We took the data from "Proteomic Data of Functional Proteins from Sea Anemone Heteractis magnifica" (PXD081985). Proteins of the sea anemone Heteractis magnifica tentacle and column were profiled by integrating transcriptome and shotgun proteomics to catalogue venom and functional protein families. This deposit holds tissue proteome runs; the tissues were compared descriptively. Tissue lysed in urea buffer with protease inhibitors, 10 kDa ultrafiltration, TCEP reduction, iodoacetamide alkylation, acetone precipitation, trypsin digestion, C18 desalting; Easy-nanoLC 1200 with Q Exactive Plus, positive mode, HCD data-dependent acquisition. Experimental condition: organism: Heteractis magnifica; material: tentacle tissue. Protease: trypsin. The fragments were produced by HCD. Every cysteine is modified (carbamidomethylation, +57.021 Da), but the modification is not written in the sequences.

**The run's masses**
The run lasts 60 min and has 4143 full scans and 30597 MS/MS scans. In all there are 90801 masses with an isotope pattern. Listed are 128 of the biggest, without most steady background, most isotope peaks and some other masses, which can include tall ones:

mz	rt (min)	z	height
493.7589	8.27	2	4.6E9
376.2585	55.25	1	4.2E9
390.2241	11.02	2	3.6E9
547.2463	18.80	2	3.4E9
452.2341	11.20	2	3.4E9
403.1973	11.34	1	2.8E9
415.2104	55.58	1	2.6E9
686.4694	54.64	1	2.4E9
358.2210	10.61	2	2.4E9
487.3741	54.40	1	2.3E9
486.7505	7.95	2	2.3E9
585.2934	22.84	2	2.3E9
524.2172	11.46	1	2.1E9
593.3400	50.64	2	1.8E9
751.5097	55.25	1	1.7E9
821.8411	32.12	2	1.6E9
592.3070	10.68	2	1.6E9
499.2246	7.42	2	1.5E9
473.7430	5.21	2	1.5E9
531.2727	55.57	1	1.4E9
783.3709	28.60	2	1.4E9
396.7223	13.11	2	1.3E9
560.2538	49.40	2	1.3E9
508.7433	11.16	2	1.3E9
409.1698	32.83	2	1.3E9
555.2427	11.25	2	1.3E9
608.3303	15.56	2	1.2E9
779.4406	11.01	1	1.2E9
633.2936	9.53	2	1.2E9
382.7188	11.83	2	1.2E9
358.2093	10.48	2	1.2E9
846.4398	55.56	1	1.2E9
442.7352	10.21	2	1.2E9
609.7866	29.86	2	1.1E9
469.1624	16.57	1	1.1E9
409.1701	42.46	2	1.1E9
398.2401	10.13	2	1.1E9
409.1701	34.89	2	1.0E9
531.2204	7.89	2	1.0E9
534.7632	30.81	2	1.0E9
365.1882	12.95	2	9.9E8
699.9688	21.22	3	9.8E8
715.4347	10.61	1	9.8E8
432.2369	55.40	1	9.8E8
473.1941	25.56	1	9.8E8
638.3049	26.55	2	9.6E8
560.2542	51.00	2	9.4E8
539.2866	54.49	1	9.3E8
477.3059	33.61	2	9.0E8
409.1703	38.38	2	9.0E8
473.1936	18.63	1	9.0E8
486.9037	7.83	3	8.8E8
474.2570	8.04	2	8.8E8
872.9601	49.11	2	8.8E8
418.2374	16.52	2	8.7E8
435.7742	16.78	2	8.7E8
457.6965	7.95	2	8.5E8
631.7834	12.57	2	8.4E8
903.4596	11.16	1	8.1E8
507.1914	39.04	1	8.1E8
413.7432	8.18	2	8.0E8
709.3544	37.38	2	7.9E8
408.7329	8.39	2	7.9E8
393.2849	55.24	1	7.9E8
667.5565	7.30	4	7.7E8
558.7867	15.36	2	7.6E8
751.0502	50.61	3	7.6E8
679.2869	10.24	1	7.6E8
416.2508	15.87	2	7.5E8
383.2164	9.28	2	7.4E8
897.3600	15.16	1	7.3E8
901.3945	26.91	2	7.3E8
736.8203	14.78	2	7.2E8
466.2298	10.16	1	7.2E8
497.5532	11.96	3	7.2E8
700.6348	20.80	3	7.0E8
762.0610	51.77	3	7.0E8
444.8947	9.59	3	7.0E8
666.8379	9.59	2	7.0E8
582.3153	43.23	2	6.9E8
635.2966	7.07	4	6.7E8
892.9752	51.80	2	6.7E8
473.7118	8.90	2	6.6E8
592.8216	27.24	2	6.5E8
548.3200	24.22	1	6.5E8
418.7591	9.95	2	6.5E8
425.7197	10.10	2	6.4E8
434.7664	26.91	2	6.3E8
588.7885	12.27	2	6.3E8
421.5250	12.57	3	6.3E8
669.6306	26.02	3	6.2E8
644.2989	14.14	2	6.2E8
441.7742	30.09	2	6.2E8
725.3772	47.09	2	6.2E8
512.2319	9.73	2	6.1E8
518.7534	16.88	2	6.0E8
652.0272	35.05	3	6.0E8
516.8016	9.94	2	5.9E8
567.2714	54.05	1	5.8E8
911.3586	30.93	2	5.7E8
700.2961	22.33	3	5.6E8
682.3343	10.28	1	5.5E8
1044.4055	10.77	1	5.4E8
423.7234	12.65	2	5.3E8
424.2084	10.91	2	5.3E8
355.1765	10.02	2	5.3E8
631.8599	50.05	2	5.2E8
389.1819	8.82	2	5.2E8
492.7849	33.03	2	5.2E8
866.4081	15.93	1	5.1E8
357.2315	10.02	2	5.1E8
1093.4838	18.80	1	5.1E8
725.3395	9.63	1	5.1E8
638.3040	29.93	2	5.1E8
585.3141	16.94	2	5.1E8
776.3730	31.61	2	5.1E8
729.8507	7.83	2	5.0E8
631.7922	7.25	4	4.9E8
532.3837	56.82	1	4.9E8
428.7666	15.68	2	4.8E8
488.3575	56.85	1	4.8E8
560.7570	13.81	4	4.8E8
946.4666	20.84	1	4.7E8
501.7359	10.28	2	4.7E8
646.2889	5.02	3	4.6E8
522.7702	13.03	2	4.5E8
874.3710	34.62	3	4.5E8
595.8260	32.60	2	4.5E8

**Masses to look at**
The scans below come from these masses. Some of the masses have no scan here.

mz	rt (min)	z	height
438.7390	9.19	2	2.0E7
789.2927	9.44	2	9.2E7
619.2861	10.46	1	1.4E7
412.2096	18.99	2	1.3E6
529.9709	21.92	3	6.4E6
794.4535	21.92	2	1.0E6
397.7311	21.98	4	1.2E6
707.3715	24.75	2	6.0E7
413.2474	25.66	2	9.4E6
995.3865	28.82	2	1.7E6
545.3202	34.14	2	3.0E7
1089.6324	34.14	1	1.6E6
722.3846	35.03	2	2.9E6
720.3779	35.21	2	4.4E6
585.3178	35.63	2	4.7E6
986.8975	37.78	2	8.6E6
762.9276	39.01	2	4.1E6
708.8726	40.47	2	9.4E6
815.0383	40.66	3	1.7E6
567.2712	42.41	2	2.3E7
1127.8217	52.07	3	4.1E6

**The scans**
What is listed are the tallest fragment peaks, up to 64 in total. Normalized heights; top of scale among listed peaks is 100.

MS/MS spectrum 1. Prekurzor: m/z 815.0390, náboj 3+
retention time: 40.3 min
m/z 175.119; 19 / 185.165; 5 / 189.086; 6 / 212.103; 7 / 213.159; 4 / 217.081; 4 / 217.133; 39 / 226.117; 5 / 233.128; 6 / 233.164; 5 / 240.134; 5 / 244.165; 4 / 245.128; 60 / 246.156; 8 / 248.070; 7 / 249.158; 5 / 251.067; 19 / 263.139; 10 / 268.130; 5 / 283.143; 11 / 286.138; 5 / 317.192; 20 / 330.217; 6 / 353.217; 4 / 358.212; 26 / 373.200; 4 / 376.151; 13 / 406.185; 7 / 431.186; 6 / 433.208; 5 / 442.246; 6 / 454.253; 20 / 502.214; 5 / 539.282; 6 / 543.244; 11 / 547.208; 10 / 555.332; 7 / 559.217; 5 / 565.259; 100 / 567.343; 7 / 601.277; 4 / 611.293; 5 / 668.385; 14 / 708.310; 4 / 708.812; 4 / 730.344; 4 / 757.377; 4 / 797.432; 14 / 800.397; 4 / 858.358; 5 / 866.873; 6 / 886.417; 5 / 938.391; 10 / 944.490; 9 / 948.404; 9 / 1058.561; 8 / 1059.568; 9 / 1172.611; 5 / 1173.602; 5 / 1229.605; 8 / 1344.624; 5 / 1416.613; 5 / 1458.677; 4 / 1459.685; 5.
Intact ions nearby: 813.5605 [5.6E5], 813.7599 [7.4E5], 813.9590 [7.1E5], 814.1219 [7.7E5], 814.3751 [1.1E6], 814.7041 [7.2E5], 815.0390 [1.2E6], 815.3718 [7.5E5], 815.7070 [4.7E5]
Interpretation: TPFIYGGCGGNGNNFETLHACR isolated at M+1
Est. probability: 45%
Alternative assignments: TPFIYGGCGGN(+0.98)GNNFETLHACR 10%
Deamidation and a 13C precursor both add about 1 Da.
Peak labels under the best match:
  175.119 y1
  358.212 int. PFI
  406.185 y3
  543.244 y4
  565.259 y9-H2O++
  708.310 y12-NH3++
  708.812 y12-NH3++ isotope
  757.377 y6
  886.417 y7

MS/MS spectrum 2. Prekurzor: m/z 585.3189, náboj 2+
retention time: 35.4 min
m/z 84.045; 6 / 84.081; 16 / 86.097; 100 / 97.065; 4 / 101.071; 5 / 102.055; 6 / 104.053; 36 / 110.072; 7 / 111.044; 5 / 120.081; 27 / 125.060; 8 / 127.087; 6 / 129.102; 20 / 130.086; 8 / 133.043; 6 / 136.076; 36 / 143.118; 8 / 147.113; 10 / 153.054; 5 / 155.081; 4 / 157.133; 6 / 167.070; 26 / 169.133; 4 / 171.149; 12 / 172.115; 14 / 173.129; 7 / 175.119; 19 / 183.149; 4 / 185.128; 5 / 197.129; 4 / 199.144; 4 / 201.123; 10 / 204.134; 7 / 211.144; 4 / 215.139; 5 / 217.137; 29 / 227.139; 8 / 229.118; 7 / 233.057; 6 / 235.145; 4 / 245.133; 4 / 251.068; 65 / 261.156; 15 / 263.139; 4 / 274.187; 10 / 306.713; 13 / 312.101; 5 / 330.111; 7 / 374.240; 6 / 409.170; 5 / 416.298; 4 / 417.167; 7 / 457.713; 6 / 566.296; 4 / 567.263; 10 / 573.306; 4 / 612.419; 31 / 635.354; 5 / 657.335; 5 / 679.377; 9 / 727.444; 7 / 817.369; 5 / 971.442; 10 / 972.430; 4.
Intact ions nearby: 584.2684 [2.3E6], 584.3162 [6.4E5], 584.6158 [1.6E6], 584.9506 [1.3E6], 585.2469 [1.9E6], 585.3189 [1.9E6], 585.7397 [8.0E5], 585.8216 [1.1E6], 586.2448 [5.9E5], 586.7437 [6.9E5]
Interpretation: (-17.03)-QSMLDPVLKR
Est. probability: 90%
Alternative assignments: none in contention
Peak labels:
  84.045 a1
  84.081 Imm-K-NH3
  86.097 Imm-L/I
  101.071 Imm-Q
  104.053 Imm-M
  175.119 y1
  306.713 y5++
  312.101 b3-H2O
  330.111 b3
  416.298 y3
  612.419 y5
  727.444 y6

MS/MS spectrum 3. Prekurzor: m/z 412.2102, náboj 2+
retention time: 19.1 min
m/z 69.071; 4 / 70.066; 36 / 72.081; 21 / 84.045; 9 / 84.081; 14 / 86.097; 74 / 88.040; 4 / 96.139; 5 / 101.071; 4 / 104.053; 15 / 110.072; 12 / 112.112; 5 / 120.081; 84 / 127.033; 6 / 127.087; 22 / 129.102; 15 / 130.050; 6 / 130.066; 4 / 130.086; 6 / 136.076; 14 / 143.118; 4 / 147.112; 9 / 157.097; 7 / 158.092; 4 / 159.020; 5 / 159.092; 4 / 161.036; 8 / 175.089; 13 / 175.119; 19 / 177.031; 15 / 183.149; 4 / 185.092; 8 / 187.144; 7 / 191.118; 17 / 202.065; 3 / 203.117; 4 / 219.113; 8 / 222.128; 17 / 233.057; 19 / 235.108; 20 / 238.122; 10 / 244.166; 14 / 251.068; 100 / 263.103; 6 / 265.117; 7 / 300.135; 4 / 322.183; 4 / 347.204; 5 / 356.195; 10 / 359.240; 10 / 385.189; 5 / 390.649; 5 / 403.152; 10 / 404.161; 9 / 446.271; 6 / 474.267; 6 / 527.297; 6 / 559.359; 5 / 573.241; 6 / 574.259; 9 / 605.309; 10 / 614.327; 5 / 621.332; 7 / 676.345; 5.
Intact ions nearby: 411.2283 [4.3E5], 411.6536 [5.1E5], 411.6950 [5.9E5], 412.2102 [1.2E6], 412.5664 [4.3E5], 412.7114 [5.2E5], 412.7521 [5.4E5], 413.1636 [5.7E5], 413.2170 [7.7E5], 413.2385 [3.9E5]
Interpretation: FAMDIAR
Est. probability: 95%
Alternative assignments: none in contention
Peak labels:
  86.097 Imm-L/I
  88.040 Imm-D
  104.053 Imm-M
  120.081 Imm-F
  158.092 y1-NH3
  175.119 y1
  191.118 a2
  219.113 b2
  359.240 y3
  474.267 y4
  605.309 y5
  676.345 y6

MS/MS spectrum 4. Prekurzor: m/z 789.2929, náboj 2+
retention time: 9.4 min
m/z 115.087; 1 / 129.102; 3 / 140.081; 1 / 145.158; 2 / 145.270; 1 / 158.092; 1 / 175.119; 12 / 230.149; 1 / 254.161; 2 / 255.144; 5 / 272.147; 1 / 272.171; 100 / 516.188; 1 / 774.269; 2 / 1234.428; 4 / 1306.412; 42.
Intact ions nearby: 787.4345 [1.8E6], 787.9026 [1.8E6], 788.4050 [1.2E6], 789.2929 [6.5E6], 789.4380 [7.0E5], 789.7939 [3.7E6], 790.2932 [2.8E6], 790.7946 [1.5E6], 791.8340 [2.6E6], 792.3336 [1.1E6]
Interpretation: no peptide assigned

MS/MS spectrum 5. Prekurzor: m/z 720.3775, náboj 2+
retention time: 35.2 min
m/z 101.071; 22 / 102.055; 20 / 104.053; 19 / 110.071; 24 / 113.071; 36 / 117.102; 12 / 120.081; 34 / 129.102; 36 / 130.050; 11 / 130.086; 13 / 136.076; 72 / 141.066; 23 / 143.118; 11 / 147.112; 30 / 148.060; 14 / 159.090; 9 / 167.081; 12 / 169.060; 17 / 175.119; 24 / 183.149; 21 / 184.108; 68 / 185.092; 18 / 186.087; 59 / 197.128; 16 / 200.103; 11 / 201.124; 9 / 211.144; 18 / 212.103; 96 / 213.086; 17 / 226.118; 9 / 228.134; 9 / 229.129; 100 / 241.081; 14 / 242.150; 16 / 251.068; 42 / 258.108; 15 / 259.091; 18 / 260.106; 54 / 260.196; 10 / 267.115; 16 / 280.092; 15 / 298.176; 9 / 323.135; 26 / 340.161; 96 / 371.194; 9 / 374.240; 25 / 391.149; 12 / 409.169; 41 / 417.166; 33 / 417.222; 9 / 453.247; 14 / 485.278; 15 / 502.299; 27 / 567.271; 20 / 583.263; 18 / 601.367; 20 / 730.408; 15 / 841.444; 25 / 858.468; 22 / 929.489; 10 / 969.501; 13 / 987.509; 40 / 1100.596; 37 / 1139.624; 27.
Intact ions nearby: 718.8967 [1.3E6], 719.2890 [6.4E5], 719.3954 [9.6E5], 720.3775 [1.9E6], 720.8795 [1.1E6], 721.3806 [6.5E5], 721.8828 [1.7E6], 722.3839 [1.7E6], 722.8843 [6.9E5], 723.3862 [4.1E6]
Interpretation: (+26.02)-NAQLEQEVQNLK
Est. probability: 85%
Alternative assignments: none in contention
Peak labels:
  101.071 Imm-Q
  102.055 Imm-E
  113.071 a1
  129.102 y1-H2O
  130.086 y1-NH3
  141.066 b1
  147.112 y1
  184.108 a2
  212.103 b2
  260.196 y2
  323.135 b3-NH3
  340.161 b3
  371.194 int. QLE
  374.240 y3
  453.247 b4
  502.299 y4
  601.367 y5
  730.408 y6
  841.444 y7-NH3
  858.468 y7
  969.501 y8-H2O
  987.509 y8
  1100.596 y9

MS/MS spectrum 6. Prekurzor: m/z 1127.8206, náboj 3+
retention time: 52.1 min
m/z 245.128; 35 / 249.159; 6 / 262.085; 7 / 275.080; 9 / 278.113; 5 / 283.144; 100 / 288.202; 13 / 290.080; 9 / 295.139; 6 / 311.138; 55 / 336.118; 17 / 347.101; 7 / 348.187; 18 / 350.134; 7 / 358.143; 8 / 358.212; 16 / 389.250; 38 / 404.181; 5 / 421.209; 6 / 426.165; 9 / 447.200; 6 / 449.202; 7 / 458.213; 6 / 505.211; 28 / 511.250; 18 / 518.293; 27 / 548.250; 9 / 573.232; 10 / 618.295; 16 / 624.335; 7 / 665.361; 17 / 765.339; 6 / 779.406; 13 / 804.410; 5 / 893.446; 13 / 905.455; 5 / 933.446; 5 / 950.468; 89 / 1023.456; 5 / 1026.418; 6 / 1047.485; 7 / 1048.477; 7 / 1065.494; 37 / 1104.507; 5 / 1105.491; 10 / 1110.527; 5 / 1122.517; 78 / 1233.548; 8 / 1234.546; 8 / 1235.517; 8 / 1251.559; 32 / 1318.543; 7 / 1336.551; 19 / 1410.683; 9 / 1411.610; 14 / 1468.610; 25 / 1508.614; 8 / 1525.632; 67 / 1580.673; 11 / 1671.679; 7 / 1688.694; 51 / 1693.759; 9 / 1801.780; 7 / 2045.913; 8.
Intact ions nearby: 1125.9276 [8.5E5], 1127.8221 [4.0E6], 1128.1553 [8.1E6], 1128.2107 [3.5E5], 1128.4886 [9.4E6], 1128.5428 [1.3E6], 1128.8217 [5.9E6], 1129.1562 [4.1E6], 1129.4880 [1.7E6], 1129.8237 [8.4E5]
Interpretation: FYFDSETGKCTPFIYGGCEGN(+0.98)GNNFETLR
Est. probability: 99%
Alternative assignments: none in contention
Peak labels:
  245.128 int. PF
  262.085 int. CT
  275.080 int. GGC
  278.113 int. YGG
  283.144 a2
  288.202 y2
  290.080 int. CE
  311.138 b2
  347.101 int. GCE
  350.134 int. FDS
  358.212 int. PFI
  389.250 y3
  426.165 int. YFD
  447.200 int. TGKC
  518.293 y4
  573.232 b4
  665.361 y5
  779.406 y6
  893.446 y7
  933.446 y8-NH3
  950.468 y8
  1023.456 y18++
  1047.485 y9-H2O
  1048.477 y9-NH3
  1065.494 y9
  1104.507 y10-H2O
  1105.491 y10-NH3
  1122.517 y10
  1233.548 y11-H2O
  1234.546 y11-H2O isotope
  1251.559 y11
  1318.543 b11-H2O
  1336.551 b11
  1468.610 y13
  1508.614 y14-NH3
  1525.632 y14
  1580.673 b13
  1671.679 y15-NH3
  1688.694 y15
  1693.759 b14
  1801.780 y16
  2045.913 y18

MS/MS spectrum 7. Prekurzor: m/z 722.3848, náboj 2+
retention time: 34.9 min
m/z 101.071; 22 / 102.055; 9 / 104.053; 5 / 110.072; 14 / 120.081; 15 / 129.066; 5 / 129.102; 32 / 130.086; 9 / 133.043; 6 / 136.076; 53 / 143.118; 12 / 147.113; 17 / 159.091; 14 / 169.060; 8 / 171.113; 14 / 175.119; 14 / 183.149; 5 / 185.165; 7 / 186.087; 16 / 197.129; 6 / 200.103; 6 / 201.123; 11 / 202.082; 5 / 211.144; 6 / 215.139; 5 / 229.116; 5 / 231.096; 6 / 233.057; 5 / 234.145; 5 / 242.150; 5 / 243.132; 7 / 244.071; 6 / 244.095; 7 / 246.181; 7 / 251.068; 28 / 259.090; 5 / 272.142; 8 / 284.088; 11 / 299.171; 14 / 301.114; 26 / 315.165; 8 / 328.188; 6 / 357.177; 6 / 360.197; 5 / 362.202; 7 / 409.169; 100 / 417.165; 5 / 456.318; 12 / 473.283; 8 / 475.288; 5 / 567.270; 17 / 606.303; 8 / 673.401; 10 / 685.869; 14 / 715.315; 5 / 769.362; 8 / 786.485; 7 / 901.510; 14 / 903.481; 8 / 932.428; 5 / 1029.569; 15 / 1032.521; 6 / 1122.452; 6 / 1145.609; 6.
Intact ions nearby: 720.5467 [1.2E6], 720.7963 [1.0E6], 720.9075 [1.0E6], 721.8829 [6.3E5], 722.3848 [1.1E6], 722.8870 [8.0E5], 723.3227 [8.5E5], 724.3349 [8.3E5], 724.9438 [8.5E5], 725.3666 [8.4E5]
Interpretation: VAQLEAEIDIQSK
Est. probability: 90%
Alternative assignments: none in contention
Peak labels:
  101.071 Imm-Q
  102.055 Imm-E
  129.102 y1-H2O
  130.086 y1-NH3
  143.118 a2
  147.113 y1
  171.113 b2
  234.145 y2
  299.171 b3
  362.202 y3
  475.288 y4
  903.481 y8
  1032.521 y9
  1145.609 y10

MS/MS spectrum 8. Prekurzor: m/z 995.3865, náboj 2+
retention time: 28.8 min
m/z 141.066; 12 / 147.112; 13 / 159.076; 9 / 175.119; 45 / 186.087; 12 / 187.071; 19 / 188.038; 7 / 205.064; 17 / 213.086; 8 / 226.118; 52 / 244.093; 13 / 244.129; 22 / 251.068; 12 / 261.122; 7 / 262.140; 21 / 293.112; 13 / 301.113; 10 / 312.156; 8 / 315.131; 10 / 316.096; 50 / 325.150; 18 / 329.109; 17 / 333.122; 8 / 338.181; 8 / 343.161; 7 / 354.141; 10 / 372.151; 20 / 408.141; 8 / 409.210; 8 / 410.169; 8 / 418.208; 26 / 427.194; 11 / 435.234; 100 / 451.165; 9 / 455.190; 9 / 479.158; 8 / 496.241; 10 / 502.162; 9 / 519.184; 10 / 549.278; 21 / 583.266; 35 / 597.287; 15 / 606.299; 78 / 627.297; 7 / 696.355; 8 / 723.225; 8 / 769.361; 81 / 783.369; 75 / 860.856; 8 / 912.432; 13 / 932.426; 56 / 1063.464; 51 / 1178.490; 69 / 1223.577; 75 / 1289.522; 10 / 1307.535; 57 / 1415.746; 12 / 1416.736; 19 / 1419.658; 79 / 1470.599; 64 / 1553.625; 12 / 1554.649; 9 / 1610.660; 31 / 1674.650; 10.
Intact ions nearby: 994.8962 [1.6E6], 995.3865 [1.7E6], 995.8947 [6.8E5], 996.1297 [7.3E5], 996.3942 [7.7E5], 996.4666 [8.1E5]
Interpretation: ADQGM(+15.99)YEDMYYGNPYR isolated at M+1
Est. probability: 90%
Alternative assignments: none in contention
Peak labels:
  159.076 a2
  175.119 y1
  186.087 int. QG
  187.071 b2
  205.064 int. GM(+15.99)
  244.093 int. DQ
  261.122 int. PY
  293.112 int. YE
  301.113 int. DQG
  315.131 b3
  333.122 int. QGM(+15.99)
  338.181 y2
  354.141 b4-H2O
  372.151 b4
  408.141 int. YED
  418.208 y3-NH3
  435.234 y3
  455.190 b5-CH4SO
  502.162 b5-NH3
  519.184 b5
  549.278 y4
  606.299 y5
  769.361 y6
  932.426 y7
  1063.464 y8
  1178.490 y9
  1289.522 y10-H2O
  1307.535 y10
  1470.599 y11
  1553.625 y12-CH4SO
  1610.660 y13-CH4SO
  1674.650 y13

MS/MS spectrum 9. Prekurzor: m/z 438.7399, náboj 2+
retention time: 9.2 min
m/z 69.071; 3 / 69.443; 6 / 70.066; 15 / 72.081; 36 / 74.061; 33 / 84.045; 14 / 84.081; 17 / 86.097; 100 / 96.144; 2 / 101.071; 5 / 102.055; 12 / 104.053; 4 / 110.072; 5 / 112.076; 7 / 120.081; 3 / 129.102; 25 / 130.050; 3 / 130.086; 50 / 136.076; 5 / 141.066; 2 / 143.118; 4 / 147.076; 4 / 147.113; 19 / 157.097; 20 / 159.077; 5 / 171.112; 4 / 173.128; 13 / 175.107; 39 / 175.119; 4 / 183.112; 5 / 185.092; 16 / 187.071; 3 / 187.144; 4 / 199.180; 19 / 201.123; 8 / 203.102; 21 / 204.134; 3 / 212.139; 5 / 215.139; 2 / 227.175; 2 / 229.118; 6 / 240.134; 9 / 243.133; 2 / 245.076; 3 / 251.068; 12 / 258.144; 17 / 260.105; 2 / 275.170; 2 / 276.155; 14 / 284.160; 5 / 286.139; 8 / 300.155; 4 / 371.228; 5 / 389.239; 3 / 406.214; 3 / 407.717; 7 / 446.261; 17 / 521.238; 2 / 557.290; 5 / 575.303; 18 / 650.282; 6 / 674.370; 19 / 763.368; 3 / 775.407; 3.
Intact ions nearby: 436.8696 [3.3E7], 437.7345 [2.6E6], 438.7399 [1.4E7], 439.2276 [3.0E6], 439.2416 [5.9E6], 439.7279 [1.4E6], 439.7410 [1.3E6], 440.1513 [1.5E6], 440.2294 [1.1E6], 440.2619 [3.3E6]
Interpretation: TTVEGLEK
Est. probability: 99%
Alternative assignments: none in contention
Peak labels:
  72.081 Imm-V
  74.061 a1
  84.045 Imm-E-H2O
  84.081 Imm-K-NH3
  86.097 Imm-L/I
  102.055 Imm-E
  129.102 y1-H2O
  130.086 y1-NH3
  143.118 int. GL-CO
  147.113 y1
  159.077 int. EG-CO
  171.112 int. GL
  173.128 int. TV-CO
  175.107 a2
  183.112 int. TV-H2O
  185.092 b2-H2O
  187.071 int. EG
  201.123 int. TV
  203.102 b2
  215.139 int. LE-CO
  229.118 int. VE
  243.133 int. LE
  258.144 y2-H2O
  276.155 y2
  284.160 b3-H2O
  286.139 int. VEG
  300.155 int. EGL
  371.228 y3-H2O
  389.239 y3
  446.261 y4
  557.290 y5-H2O
  575.303 y5
  674.370 y6

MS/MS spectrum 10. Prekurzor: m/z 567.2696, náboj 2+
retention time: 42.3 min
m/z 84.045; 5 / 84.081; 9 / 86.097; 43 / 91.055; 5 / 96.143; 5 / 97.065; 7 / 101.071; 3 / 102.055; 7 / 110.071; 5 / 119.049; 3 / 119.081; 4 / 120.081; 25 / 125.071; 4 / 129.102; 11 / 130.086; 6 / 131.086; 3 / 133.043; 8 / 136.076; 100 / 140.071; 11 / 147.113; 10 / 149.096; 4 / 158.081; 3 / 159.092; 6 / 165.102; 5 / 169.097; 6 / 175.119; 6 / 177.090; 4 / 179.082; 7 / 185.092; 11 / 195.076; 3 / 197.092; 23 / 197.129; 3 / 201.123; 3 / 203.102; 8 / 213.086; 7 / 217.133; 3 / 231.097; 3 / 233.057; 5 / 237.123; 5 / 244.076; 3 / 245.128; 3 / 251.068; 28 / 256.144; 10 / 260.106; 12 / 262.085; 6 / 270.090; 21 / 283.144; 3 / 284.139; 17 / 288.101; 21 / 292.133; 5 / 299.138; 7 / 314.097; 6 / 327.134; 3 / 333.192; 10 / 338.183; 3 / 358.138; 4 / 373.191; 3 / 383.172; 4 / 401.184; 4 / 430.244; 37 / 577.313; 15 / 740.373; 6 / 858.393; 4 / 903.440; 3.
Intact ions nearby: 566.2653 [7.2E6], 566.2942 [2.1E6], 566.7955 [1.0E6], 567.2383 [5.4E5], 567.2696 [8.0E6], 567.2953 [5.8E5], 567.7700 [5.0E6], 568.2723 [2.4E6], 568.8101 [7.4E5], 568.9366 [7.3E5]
Interpretation: ETYYFPWK
Est. probability: 95%
Alternative assignments: none in contention
Peak labels:
  84.045 Imm-E-H2O
  84.081 Imm-K-NH3
  102.055 a1
  120.081 Imm-F
  129.102 y1-H2O
  130.086 y1-NH3
  136.076 Imm-Y
  147.113 y1
  159.092 Imm-W
  203.102 a2
  213.086 b2-H2O
  231.097 b2
  333.192 y2
  430.244 y3
  577.313 y4
  740.373 y5
  903.440 y6

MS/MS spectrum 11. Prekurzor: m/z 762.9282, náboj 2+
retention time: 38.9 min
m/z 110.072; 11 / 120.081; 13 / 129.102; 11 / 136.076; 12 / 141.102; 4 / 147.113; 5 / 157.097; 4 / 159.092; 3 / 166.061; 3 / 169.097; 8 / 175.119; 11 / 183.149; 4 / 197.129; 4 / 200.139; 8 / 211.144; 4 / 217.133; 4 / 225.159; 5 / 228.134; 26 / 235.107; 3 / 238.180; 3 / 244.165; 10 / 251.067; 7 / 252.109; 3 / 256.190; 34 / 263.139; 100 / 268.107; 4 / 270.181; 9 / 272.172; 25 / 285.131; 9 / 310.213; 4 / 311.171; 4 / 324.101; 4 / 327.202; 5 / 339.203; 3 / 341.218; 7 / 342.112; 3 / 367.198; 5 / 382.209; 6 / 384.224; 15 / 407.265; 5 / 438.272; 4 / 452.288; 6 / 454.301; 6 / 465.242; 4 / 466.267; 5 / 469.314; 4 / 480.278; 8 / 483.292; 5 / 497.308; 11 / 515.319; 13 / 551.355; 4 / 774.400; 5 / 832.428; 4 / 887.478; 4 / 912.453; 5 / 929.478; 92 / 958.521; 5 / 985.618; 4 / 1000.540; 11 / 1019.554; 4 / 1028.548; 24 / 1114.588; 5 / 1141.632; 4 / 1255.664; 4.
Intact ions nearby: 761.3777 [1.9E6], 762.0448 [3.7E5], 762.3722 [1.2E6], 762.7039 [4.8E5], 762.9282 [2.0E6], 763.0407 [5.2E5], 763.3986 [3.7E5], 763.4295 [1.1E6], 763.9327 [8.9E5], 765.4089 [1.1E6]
Interpretation: GVINIVPGSGSVVGNR
Est. probability: 90%
Alternative assignments: none in contention
Peak labels:
  129.102 a2
  157.097 b2
  175.119 y1
  270.181 b3
  310.213 int. IVP
  327.202 int. VIN
  341.218 int. INI
  367.198 b4-NH3
  384.224 b4
  465.242 y10++
  469.314 a5
  480.278 b5-NH3
  497.308 b5
  832.428 y9
  912.453 y10-NH3
  929.478 y10
  1028.548 y11
  1141.632 y12
  1255.664 y13

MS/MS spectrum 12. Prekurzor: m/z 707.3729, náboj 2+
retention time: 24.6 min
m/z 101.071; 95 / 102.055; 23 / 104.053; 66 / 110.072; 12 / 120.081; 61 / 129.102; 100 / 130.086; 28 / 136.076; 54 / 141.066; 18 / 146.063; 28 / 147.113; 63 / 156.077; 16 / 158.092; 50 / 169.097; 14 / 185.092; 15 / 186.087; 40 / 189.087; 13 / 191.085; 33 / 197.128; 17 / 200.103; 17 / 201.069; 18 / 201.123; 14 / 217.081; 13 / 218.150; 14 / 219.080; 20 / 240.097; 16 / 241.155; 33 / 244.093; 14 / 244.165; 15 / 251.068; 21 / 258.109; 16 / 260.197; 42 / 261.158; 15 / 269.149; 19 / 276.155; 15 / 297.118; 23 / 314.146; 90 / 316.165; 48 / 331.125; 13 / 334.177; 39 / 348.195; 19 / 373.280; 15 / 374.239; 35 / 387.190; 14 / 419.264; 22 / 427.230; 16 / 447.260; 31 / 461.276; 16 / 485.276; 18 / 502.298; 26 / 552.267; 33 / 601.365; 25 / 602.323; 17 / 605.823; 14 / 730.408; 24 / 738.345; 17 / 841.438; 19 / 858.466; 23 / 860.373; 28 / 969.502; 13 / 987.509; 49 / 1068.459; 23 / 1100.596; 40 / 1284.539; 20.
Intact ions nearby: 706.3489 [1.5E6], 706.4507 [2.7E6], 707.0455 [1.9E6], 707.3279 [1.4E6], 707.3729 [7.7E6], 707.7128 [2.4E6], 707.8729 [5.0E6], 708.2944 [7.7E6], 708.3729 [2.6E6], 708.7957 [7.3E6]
Compared with scan 5, the neutral mass is about 26.01 Da lighter. The peaks in common include that scan's y2, y3, y4, y5, y6, y7, y8 and y9. Shifted by that mass: that scan's b2 to 186.087, b3 to 314.146, b4 to 427.230.
Interpretation: NAQLEQEVQNLK
Est. probability: 99%
Alternative assignments: none in contention
Peak labels:
  101.071 Imm-Q
  102.055 Imm-E
  129.102 y1-H2O
  130.086 y1-NH3
  147.113 y1
  158.092 a2
  186.087 b2
  260.197 y2
  297.118 b3-NH3
  314.146 b3
  374.239 y3
  427.230 b4
  485.276 y4-NH3
  502.298 y4
  601.365 y5
  605.823 y10-H2O++
  730.408 y6
  841.438 y7-NH3
  858.466 y7
  969.502 y8-H2O
  987.509 y8
  1100.596 y9

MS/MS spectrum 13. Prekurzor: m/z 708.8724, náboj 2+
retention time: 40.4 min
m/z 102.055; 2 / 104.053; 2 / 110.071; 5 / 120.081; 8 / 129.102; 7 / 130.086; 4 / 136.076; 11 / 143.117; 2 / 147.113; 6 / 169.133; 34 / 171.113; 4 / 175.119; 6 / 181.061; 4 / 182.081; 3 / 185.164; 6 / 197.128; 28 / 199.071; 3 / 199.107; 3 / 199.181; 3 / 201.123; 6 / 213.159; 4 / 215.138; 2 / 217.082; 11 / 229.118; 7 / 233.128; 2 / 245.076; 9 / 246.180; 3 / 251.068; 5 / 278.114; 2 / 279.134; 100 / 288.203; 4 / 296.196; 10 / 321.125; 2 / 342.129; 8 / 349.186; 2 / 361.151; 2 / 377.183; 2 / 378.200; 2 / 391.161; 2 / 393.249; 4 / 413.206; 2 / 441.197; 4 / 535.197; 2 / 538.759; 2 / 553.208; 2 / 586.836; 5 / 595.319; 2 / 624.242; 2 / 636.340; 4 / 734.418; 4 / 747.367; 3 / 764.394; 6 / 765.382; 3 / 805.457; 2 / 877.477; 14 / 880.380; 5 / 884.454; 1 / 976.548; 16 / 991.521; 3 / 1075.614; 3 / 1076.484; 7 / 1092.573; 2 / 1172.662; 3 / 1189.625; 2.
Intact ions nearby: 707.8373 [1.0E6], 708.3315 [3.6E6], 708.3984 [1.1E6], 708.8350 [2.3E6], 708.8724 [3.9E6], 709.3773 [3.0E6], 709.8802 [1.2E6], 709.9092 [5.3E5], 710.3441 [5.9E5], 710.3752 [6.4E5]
Interpretation: DEPVVIQNEFVK
Est. probability: 99%
Alternative assignments: none in contention
Peak labels:
  102.055 Imm-E
  120.081 Imm-F
  129.102 y1-H2O
  130.086 y1-NH3
  147.113 y1
  217.082 a2
  245.076 b2
  246.180 y2
  296.196 int. PVV
  342.129 b3
  391.161 int. NEF
  393.249 y3
  413.206 a4
  441.197 b4
  586.836 y10++
  636.340 y5
  747.367 y6-NH3
  764.394 y6
  877.477 y7
  976.548 y8
  1075.614 y9
  1172.662 y10

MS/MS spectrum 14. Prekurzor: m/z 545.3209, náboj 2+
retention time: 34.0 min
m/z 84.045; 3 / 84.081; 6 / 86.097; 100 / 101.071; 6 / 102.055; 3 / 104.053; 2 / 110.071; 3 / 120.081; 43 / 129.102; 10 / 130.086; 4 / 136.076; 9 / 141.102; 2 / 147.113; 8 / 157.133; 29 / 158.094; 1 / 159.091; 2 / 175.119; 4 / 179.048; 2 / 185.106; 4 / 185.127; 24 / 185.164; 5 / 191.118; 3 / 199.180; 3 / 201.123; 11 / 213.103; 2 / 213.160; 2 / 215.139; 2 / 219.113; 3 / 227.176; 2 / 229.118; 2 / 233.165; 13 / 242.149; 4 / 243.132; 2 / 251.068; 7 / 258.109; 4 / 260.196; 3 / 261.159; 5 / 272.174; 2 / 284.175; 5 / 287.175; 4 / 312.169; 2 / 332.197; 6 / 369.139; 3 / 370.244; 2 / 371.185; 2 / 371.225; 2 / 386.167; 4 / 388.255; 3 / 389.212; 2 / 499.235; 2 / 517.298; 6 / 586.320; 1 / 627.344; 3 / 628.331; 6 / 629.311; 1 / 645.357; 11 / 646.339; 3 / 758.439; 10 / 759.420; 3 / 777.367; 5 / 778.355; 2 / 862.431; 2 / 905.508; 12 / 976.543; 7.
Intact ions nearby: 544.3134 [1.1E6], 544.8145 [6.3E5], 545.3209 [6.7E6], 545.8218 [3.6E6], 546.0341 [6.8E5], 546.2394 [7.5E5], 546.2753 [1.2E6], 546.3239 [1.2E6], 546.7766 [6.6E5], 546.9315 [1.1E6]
Interpretation: IAFLQEQLK
Est. probability: 99%
Alternative assignments: none in contention
Peak labels:
  84.045 Imm-E-H2O
  84.081 Imm-K-NH3
  86.097 Imm-L/I
  101.071 Imm-Q
  102.055 Imm-E
  120.081 Imm-F
  129.102 y1-H2O
  130.086 y1-NH3
  147.113 y1
  157.133 a2
  185.127 b2
  191.118 int. AF-CO
  219.113 int. AF
  233.165 int. FL-CO
  242.149 int. LQ
  258.109 int. QE
  260.196 y2
  261.159 int. FL
  332.197 b3
  370.244 y3-H2O
  371.225 y3-NH3
  386.167 int. QEQ
  388.255 y3
  517.298 y4
  627.344 y5-H2O
  628.331 y5-NH3
  645.357 y5
  758.439 y6
  905.508 y7
  976.543 y8

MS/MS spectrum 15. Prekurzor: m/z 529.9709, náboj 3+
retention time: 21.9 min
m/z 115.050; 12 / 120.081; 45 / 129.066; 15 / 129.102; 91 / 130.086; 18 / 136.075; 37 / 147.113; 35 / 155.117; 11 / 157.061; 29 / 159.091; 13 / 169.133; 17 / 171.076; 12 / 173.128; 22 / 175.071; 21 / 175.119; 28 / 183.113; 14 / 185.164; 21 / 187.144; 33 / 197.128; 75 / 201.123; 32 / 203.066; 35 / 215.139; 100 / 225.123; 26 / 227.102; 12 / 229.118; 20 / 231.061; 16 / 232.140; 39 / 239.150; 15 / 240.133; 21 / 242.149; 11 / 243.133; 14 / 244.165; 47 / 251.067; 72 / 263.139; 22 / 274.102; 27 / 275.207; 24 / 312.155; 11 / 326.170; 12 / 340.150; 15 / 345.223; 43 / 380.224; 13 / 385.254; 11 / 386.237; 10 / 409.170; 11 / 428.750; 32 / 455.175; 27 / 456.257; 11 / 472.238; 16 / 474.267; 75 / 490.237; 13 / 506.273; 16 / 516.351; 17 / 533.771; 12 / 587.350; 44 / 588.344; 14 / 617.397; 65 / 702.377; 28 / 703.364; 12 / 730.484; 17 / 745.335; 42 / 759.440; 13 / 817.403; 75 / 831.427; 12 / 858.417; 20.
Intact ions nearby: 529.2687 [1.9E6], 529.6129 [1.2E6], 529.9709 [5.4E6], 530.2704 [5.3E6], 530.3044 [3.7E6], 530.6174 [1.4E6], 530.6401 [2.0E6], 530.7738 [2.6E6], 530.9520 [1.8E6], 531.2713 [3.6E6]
Interpretation: SDALKDDIITLQKK
Est. probability: 99%
Alternative assignments: none in contention
Peak labels:
  129.102 y1-H2O
  130.086 y1-NH3
  147.113 y1
  175.071 a2
  203.066 b2
  274.102 b3
  275.207 y2
  385.254 y3-H2O
  386.237 y3-NH3
  516.351 y4
  617.397 y5
  730.484 y6
  745.335 b7
  858.417 b8

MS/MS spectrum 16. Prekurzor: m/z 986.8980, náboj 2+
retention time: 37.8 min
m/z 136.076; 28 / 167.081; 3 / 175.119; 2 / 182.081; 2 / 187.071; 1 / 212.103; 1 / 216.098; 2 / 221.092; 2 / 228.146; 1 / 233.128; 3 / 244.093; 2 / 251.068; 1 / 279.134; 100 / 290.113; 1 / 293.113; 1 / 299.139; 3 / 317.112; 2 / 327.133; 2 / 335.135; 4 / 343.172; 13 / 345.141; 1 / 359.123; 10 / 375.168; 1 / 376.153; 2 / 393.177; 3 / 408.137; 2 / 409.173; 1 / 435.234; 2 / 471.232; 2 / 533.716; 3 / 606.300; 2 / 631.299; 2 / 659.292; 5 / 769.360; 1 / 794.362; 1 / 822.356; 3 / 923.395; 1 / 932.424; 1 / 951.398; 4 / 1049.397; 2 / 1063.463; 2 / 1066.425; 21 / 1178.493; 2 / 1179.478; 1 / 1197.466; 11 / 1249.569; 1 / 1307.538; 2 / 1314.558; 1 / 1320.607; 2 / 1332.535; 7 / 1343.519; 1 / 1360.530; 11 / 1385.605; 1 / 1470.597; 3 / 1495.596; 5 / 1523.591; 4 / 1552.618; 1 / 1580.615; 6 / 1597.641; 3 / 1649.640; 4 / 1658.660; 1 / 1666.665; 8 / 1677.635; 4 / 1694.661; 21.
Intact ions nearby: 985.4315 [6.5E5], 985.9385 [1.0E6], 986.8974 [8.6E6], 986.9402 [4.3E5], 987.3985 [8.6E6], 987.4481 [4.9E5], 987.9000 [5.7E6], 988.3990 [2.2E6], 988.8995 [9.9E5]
Interpretation: ADQGMYEDMYYGNPYR
Est. probability: 90%
Alternative assignments: none in contention
Peak labels:
  136.076 Imm-Y
  175.119 y1
  187.071 b2
  435.234 y3
  606.300 y5
  769.360 y6
  932.424 y7
  1063.463 y8
  1178.493 y9
  1307.538 y10
  1470.597 y11
  1658.660 y13

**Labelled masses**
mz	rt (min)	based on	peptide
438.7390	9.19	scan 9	TTVEGLEK
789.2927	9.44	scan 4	unassigned
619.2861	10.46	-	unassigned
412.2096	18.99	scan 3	FAMDIAR
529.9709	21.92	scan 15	SDALKDDIITLQKK
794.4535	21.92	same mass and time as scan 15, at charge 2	SDALKDDIITLQKK
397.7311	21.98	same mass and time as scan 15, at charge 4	SDALKDDIITLQKK
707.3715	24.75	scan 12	NAQLEQEVQNLK
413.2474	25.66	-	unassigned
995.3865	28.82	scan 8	ADQGM(+15.99)YEDMYYGNPYR isolated at M+1
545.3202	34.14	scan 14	IAFLQEQLK
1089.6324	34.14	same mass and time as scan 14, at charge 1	IAFLQEQLK
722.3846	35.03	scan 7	VAQLEAEIDIQSK
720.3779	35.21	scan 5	(+26.02)-NAQLEQEVQNLK
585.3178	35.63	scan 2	(-17.03)-QSMLDPVLKR
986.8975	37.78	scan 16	ADQGMYEDMYYGNPYR
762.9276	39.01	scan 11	GVINIVPGSGSVVGNR
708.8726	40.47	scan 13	DEPVVIQNEFVK
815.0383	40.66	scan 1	TPFIYGGCGGNGNNFETLHACR isolated at M+1 (only a guess)
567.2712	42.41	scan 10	ETYYFPWK
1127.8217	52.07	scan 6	FYFDSETGKCTPFIYGGCEGN(+0.98)GNNFETLR